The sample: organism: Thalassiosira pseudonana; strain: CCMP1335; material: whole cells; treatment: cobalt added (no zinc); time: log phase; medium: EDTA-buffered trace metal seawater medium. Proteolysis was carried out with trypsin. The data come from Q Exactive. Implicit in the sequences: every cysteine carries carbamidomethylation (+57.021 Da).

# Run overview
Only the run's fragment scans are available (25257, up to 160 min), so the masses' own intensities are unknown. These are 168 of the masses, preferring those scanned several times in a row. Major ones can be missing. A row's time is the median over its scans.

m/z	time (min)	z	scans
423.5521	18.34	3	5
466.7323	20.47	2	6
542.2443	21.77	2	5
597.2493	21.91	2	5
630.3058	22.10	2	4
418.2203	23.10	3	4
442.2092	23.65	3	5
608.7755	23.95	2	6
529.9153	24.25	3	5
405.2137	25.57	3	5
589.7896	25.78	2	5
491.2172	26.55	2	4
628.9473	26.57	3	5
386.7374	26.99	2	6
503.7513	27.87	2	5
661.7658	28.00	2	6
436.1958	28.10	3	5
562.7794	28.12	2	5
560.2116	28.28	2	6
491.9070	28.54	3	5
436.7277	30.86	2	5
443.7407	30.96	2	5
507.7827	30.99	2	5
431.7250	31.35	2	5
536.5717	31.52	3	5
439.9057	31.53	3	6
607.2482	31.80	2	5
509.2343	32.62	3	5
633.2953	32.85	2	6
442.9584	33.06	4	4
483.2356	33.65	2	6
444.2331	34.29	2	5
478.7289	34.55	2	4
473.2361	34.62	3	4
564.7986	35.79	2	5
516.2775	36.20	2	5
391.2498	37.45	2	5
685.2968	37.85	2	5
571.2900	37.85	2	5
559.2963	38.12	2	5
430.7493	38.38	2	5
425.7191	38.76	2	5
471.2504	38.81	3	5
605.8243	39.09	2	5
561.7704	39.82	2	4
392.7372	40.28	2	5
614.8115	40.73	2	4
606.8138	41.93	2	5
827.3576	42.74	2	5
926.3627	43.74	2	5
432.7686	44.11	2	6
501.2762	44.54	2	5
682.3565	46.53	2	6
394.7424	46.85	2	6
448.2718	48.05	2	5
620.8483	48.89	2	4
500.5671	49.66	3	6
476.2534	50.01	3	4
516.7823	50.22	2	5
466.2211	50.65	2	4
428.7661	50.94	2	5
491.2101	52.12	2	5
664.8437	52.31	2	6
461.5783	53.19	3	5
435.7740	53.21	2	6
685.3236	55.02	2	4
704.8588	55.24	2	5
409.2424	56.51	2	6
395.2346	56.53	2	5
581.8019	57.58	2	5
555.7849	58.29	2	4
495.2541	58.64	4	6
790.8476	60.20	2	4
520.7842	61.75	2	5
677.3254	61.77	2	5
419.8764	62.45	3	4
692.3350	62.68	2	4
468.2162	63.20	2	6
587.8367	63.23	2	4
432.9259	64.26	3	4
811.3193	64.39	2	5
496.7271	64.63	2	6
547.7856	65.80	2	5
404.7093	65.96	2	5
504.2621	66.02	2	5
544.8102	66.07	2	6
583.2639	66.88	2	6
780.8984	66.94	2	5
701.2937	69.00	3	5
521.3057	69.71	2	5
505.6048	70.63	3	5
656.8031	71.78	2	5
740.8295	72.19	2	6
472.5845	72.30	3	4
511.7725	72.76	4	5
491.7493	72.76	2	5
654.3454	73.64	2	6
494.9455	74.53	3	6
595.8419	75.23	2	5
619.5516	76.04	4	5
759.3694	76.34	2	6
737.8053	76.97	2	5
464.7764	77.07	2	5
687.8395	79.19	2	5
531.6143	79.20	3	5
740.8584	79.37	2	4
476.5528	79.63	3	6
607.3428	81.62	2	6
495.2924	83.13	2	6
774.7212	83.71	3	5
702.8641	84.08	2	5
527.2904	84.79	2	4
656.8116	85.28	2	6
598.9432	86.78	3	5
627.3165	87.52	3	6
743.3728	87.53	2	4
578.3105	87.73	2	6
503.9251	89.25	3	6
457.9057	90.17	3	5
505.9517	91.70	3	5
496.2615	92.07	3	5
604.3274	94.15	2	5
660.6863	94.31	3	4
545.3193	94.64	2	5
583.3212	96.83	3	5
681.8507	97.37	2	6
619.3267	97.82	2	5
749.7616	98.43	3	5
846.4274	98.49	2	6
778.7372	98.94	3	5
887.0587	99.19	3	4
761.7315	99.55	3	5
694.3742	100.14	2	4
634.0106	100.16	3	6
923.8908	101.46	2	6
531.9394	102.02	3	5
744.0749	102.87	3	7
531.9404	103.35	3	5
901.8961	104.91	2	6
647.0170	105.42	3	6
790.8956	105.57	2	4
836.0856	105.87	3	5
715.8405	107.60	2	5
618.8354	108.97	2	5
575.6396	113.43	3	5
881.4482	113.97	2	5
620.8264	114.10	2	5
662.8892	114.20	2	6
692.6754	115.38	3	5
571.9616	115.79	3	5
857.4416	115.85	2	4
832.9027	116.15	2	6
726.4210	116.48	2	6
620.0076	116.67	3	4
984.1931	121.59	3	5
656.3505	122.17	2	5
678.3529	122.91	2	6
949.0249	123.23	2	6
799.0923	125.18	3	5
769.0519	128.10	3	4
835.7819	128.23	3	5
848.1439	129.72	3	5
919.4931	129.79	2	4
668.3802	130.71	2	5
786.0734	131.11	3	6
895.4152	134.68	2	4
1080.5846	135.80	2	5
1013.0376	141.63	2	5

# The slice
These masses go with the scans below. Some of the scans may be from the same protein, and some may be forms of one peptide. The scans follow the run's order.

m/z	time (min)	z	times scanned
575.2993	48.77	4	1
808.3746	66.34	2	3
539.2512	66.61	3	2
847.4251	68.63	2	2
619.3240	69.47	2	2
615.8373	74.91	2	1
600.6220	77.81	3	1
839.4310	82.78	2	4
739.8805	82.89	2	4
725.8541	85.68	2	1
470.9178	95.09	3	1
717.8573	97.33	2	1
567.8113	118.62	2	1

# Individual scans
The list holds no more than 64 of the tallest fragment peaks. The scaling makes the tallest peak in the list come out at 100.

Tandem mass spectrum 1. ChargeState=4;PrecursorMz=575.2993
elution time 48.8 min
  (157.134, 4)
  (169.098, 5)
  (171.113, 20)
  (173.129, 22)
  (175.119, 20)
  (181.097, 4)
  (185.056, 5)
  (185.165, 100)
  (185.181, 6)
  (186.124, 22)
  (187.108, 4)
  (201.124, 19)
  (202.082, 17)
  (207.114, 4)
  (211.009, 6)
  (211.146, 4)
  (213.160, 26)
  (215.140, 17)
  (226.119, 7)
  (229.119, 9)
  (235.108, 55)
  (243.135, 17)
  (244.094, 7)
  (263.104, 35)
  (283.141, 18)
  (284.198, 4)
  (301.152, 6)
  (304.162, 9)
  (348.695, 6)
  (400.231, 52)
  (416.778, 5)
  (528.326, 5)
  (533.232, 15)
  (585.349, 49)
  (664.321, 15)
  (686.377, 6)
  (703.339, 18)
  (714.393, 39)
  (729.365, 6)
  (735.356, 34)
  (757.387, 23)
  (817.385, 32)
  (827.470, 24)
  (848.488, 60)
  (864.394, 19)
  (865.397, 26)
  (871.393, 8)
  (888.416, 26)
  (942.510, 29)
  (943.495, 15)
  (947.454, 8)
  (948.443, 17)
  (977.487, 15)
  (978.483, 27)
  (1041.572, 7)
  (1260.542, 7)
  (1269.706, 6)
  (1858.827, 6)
Matched peaks:
ion	m/z
a2	185.17
y3	400.23
y5	585.35
y6	714.39
y8	942.51
b2	213.16
y7	827.47
y13²⁺	757.39
y1	175.12
internal VSN-H2O	283.14
y9	1041.57
internal VSN	301.15
y6-H2O²⁺	348.70
y4	528.33
Ranking:
- IVSNENKPM[Oxidation]VEVDIEGKPQR (confidence 0.99)
Protein: Heat shock protein/chaperone (hsp70_4, B8BWB9, Thalassiosira pseudonana)

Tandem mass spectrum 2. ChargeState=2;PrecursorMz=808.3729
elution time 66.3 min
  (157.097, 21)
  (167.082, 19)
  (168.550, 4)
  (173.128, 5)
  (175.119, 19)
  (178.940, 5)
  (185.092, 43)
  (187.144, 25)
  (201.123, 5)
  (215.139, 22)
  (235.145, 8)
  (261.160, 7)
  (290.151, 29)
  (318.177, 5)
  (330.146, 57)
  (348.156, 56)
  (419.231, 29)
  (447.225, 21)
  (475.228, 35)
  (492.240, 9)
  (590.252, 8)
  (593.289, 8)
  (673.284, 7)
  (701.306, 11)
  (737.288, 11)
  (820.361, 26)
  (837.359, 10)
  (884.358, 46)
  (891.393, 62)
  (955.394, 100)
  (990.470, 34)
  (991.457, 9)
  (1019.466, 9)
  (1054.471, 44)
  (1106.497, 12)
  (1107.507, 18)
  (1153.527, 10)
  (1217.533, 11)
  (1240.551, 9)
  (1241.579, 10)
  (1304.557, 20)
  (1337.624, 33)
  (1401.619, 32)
Matched peaks:
ion	m/z
y8	955.39
y8-CH4SO	891.39
internal PSY-H2O	330.15
internal PSY	348.16
y7	884.36
y9	1054.47
y4	475.23
y9-CH4SO	990.47
y12	1401.62
y7-CH4SO	820.36
a2	187.14
b2	215.14
internal PSYV	447.23
y11	1304.56
y1	175.12
y10	1217.53
y12²⁺	701.31
y6	737.29
y10-CH4SO	1153.53
y5	590.25
Ranking:
- ITPSYVAFM[Oxidation]DNGER (confidence 0.99)
Protein: Heat shock protein/chaperone (hsp70_4, B8BWB9, Thalassiosira pseudonana)

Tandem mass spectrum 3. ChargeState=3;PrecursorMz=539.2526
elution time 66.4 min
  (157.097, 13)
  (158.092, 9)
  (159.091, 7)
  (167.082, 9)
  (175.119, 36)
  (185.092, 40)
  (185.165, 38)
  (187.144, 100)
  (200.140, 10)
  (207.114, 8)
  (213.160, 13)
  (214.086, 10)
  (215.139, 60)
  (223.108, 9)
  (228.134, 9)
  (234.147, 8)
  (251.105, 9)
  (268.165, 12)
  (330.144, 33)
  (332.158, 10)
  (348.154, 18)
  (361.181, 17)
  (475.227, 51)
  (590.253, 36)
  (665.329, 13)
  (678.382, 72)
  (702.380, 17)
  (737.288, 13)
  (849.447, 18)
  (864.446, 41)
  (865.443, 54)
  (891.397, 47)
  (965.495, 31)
The same neutral mass as scan 2, in a different charge state and at about the same time. Shared peaks include scan 2's b2, y1, y4, y5 and y6.
Matched peaks:
ion	m/z
a2	187.14
b2	215.14
y4	475.23
y8-CH4SO	891.40
y5	590.25
y1	175.12
internal PSY-H2O	330.14
internal PSY	348.15
y3	361.18
y6	737.29
internal PSYVAF	665.33
y1-NH3	158.09
Ranking:
- ITPSYVAFM[Oxidation]DNGER (confidence 0.90)
Protein: Heat shock protein/chaperone (hsp70_4, B8BWB9, Thalassiosira pseudonana)

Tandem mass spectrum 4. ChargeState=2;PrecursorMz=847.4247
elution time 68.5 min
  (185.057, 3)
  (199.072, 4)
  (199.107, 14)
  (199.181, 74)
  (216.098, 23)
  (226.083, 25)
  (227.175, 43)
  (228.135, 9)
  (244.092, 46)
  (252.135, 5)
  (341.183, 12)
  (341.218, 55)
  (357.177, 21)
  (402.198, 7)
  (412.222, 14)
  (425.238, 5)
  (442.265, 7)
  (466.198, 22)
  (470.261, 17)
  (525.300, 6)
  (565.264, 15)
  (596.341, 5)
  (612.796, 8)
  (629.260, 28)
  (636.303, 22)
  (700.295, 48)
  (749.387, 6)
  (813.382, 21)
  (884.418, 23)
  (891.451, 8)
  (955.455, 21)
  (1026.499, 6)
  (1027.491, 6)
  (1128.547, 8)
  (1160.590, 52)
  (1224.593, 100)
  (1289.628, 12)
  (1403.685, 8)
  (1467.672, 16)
Matched peaks:
ion	m/z
y12	1224.59
a2	199.18
b3	341.22
y12-CH4SO	1160.59
y6	700.30
internal NE	244.09
b2	227.18
y5	629.26
internal NE-H2O	226.08
internal NE-CO	216.10
y8	884.42
y6-CH4SO	636.30
y4	466.20
internal INE	357.18
y9	955.46
y7	813.38
b4	470.26
y14	1467.67
y5-CH4SO	565.26
internal PT	199.11
internal PTAAA	412.22
internal PTAA	341.18
internal IN	228.14
y9-CH4SO	891.45
y14-CH4SO	1403.69
y12²⁺	612.80
a4	442.27
y4-CH4SO	402.20
internal PTAAAI	525.30
y10	1026.50
y7-CH4SO	749.39
Ranking:
- IINEPTAAAIAYGM[Oxidation]DK (confidence 0.50)
- IINEPTAAALAYGM[Oxidation]DK (confidence 0.50)
Mass alone cannot separate the I and L versions.
Protein: Heat shock protein/chaperone (hsp70_4, B8BWB9, Thalassiosira pseudonana)

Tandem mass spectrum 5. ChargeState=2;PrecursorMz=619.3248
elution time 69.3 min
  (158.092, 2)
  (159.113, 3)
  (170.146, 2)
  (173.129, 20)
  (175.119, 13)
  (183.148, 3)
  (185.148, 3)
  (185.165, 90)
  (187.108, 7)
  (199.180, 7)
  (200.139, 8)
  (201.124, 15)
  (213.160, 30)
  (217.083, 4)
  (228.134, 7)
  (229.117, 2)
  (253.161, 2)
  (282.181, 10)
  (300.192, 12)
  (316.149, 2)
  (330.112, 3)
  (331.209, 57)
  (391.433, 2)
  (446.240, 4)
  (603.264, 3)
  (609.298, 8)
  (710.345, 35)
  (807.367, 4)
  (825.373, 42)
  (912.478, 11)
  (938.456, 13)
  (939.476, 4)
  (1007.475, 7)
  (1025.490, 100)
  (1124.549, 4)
Matched peaks:
ion	m/z
y9	1025.49
a2	185.17
y3	331.21
y7	825.37
y6	710.35
b2	213.16
internal SL-CO	173.13
internal SL	201.12
y8	938.46
y1	175.12
b3	300.19
b3-H2O	282.18
y5	609.30
y9-H2O	1007.48
internal VS	187.11
internal DT	217.08
y4	446.24
y10	1124.55
y7-H2O	807.37
internal VS-CO	159.11
internal LD	229.12
internal SLD	316.15
y1-NH3	158.09
Ranking:
- LVSLDTYDGVR (confidence 0.99)
Protein: Tom40-like protein (THAPSDRAFT_264164, B8CCD5, Thalassiosira pseudonana)

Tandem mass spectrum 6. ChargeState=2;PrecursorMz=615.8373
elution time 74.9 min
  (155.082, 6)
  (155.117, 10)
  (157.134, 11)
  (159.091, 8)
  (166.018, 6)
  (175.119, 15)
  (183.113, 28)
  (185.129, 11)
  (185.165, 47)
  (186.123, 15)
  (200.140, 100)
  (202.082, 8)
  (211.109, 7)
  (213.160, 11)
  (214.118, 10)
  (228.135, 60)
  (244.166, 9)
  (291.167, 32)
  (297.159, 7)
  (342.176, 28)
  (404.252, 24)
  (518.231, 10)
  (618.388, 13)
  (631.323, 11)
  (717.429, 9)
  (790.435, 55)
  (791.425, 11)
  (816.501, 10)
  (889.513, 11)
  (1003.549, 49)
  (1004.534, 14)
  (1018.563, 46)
Matched peaks: none
Ranking: not identified

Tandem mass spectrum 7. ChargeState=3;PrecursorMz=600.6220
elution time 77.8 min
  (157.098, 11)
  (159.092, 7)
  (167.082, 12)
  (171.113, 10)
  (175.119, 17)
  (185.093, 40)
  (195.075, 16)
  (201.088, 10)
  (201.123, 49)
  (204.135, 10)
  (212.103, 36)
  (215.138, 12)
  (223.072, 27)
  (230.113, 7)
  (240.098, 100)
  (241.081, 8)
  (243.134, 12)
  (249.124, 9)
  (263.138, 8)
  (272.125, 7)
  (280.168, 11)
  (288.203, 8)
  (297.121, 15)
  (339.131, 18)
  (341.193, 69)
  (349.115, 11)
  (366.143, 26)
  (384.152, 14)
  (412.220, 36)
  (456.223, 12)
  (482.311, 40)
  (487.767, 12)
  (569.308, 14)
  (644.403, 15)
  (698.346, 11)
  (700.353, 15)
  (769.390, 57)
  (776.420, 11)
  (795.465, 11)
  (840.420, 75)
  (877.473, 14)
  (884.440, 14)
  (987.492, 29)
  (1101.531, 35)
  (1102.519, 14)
Matched peaks:
ion	m/z
b2-H2O	240.10
y8	840.42
y3	341.19
y7	769.39
internal SL	201.12
internal SP	185.09
internal PSLN	412.22
y10	1101.53
y9	987.49
b3-H2O	297.12
y5	569.31
b11	1102.52
b4-H2O	384.15
y4	456.22
internal EL-CO	215.14
internal EL	243.13
internal SP-H2O	167.08
internal SP-CO	157.10
y6	698.35
internal AE	201.09
y2	204.14
b2-NH3	241.08
internal SPS	272.13
a2	230.11
Ranking:
- EQGSPSLNFAAELDHGK (confidence 0.99)
Protein: Tom40-like protein (THAPSDRAFT_264164, B8CCD5, Thalassiosira pseudonana)

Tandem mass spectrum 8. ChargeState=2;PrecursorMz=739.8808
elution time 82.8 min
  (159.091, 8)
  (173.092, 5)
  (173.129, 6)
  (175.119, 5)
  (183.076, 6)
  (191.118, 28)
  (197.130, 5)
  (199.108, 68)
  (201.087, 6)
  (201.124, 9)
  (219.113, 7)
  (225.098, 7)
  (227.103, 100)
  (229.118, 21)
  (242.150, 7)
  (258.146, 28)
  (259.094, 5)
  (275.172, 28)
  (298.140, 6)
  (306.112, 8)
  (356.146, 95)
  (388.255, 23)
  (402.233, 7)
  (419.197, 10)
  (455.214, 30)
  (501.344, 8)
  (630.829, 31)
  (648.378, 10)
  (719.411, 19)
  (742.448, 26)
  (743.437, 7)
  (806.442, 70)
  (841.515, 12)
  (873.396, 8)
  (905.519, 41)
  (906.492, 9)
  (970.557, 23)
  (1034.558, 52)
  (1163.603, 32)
Matched peaks:
ion	m/z
internal PE	227.10
internal PEE	356.15
y7	806.44
internal PE-CO	199.11
y9	1034.56
y8	905.52
y10	1163.60
y11²⁺	630.83
internal PEEV	455.21
y2-NH3	258.15
a2	191.12
y2	275.17
y7-CH4SO	742.45
y3	388.26
y9-CH4SO	970.56
internal EV	229.12
y6	719.41
y8-CH4SO	841.52
y5	648.38
internal SAM[Oxidation]I	419.20
internal EV-CO	201.12
internal SAM[Oxidation]	306.11
y4	501.34
internal LQ	242.15
b2	219.11
internal APE	298.14
internal EE	259.09
Ranking:
- FAPEEVSAM[Oxidation]ILQK (confidence 0.99)
Protein: Heat shock protein/chaperone (hsp70_4, B8BWB9, Thalassiosira pseudonana)

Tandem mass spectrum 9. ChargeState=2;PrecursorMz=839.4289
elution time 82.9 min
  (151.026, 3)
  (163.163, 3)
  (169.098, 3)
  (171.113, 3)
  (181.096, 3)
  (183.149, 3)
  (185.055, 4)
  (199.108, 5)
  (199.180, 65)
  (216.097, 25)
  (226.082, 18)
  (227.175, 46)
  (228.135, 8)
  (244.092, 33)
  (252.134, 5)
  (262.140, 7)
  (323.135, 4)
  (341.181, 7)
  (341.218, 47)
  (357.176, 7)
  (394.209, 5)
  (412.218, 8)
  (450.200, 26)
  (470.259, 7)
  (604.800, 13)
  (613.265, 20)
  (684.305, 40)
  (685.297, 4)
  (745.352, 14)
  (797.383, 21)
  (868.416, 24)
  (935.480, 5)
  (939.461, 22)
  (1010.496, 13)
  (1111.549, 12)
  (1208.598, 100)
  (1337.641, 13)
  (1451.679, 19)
Matched peaks:
ion	m/z
y12	1208.60
a2	199.18
b3	341.22
b2	227.18
y6	684.31
internal NE	244.09
y4	450.20
internal NE-CO	216.10
y8	868.42
y9	939.46
y7	797.38
y5	613.27
y14	1451.68
internal NE-H2O	226.08
y10	1010.50
y12²⁺	604.80
y13	1337.64
y11	1111.55
internal IN	228.14
internal PTAAA	412.22
y2	262.14
b4	470.26
internal PTAA	341.18
internal INE	357.18
internal PT	199.11
internal PT-CO	171.11
internal PT-H2O	181.10
Ranking:
- IINEPTAAAIAYGMDK (confidence 0.50)
- IINEPTAAALAYGMDK (confidence 0.50)
Mass alone cannot separate the I and L versions.
Protein: Heat shock protein/chaperone (hsp70_4, B8BWB9, Thalassiosira pseudonana)

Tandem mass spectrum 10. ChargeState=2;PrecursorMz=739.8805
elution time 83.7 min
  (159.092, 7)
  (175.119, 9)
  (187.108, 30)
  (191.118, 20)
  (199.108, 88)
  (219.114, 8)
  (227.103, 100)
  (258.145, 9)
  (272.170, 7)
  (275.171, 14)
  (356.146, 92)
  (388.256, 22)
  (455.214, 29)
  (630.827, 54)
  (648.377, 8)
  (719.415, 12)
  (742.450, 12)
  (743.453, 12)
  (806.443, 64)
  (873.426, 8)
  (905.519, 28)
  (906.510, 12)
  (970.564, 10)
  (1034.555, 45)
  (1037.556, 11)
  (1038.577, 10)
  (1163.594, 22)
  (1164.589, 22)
Same precursor as scan 8. Recurring here: scan 8's y3, y5, y6, y7, y8, y9, y10 and y11²⁺.
Matched peaks:
ion	m/z
internal PEE	356.15
y7	806.44
y11²⁺	630.83
y9	1034.56
internal PEEV	455.21
y8	905.52
y10 M+1	1164.59
y10	1163.59
y3	388.26
a2	191.12
y2	275.17
y6	719.42
y7-CH4SO	742.45
y9-CH4SO	970.56
y2-NH3	258.15
y5	648.38
b2	219.11
Ranking:
- FAPEEVSAM[Oxidation]ILQK (confidence 0.99)
Protein: Heat shock protein/chaperone (hsp70_4, B8BWB9, Thalassiosira pseudonana)

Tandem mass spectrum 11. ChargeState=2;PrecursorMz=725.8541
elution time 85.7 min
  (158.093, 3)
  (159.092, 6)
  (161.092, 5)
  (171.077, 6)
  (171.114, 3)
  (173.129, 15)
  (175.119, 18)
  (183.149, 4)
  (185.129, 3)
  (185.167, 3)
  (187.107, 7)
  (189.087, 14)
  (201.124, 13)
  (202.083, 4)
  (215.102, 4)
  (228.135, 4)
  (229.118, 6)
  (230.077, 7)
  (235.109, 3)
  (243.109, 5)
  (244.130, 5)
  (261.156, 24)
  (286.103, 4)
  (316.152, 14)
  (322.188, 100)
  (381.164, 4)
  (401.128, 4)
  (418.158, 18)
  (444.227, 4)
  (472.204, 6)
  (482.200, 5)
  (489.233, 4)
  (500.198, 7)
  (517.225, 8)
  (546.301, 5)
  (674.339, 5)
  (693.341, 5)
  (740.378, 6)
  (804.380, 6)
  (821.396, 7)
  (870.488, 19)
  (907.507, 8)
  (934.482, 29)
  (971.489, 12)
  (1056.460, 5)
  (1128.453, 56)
Matched peaks:
ion	m/z
y7	934.48
y2	261.16
y7-CH4SO	870.49
b4	418.16
b2	189.09
b5	517.23
b5-NH3	500.20
y6	821.40
b2-H2O	171.08
imm(W)	159.09
y2-NH3	244.13
y4	546.30
a2	161.09
y5	693.34
b3-H2O	286.10
b4-NH3	401.13
a5	489.23
Ranking:
- STDNVLQM[Oxidation]WVNK (confidence 0.99)
Protein: SCP domain-containing protein (THAPSDRAFT_bd1821, B8LEA1, Thalassiosira pseudonana)

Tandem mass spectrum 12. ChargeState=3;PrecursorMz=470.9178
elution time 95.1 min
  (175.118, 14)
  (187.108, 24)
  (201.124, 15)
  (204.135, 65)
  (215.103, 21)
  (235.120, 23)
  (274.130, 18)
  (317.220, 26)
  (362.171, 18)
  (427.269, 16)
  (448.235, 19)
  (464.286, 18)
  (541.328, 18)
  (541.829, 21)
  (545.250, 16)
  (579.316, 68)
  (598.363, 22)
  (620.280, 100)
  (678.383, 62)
Matched peaks:
ion	m/z
b7	620.28
y5	579.32
y2	204.14
y6	678.38
y3	317.22
y2-NH3	187.11
b2	235.12
internal VD	215.10
b5	448.24
internal VDF	362.17
y4	464.29
b3-H2O	274.13
b6-H2O	545.25
Ranking:
- HPGGVDGIVDFLGK (confidence 0.99)
Protein: Cytochrome b5 heme-binding domain-containing protein (THAPSDRAFT_262148, B8BZ77, Thalassiosira pseudonana)

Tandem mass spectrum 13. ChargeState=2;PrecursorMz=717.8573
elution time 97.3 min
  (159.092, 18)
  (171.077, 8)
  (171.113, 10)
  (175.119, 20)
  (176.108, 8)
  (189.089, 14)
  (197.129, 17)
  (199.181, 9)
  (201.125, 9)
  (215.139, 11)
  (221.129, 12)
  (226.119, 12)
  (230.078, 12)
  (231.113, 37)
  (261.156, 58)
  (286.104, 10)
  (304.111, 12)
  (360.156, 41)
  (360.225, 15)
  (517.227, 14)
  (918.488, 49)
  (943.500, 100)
Compared with scan 11, this peptide measures about 15.99 Da lighter. Shared peaks include scan 11's b2, b5 and y2. Moved by the same mass: scan 11's y7 to 918.49.
Matched peaks:
ion	m/z
y2	261.16
y7	918.49
imm(W)	159.09
y3	360.23
b5	517.23
b2	189.09
b3	304.11
internal DN	230.08
b3-H2O	286.10
b2-H2O	171.08
Ranking:
- STDNVLQMWVNK (confidence 0.90)
Protein: SCP domain-containing protein (THAPSDRAFT_bd1821, B8LEA1, Thalassiosira pseudonana)

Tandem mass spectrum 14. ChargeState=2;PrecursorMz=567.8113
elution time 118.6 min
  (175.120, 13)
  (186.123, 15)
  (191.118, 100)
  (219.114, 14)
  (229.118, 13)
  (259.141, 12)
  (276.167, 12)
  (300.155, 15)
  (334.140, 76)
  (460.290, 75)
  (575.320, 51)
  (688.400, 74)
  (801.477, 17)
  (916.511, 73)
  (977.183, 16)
Matched peaks:
ion	m/z
a2	191.12
b3	334.14
y4	460.29
y6	688.40
y8	916.51
y5	575.32
y7	801.48
internal LDA	300.16
b2	219.11
internal DL	229.12
y1	175.12
y2	276.17
y2-NH3	259.14
Ranking:
- AFDLLDALTR (confidence 0.99)
Protein: Uncharacterized protein (THAPSDRAFT_24486, B8CAB4, Thalassiosira pseudonana)

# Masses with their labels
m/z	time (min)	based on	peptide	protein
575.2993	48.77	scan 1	IVSNENKPM[Oxidation]VEVDIEGKPQR	Heat shock protein/chaperone (B8BWB9)
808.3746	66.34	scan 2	ITPSYVAFM[Oxidation]DNGER	Heat shock protein/chaperone (B8BWB9)
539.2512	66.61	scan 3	ITPSYVAFM[Oxidation]DNGER	Heat shock protein/chaperone (B8BWB9)
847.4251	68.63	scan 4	IINEPTAAAIAYGM[Oxidation]DK (I or L uncertain)	Heat shock protein/chaperone (B8BWB9)
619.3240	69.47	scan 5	LVSLDTYDGVR	Tom40-like protein (B8CCD5)
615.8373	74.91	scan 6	unknown	-
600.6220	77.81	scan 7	EQGSPSLNFAAELDHGK	Tom40-like protein (B8CCD5)
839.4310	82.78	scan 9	IINEPTAAAIAYGMDK (I or L uncertain)	Heat shock protein/chaperone (B8BWB9)
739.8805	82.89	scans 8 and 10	FAPEEVSAM[Oxidation]ILQK	Heat shock protein/chaperone (B8BWB9)
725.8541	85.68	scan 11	STDNVLQM[Oxidation]WVNK	SCP domain-containing protein (B8LEA1)
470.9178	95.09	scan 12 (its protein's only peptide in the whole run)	HPGGVDGIVDFLGK	Cytochrome b5 heme-binding domain-containing protein (B8BZ77) (rests on one peptide)
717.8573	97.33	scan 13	STDNVLQMWVNK	SCP domain-containing protein (B8LEA1)
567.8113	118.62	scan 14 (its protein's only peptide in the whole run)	AFDLLDALTR	Uncharacterized protein (B8CAB4) (rests on one peptide)

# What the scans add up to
- Scans 1, 2, 3, 4, 8, 9 and 10: 4 peptides of Heat shock protein/chaperone (hsp70_4, B8BWB9, Thalassiosira pseudonana). These scans cover residues 50-63, 108-140 and 186-201 of its 644 residues.
- Scans 5 and 7: 2 peptides of Tom40-like protein (THAPSDRAFT_264164, B8CCD5, Thalassiosira pseudonana). These scans cover residues 19-29 and 257-273 of its 285 residues.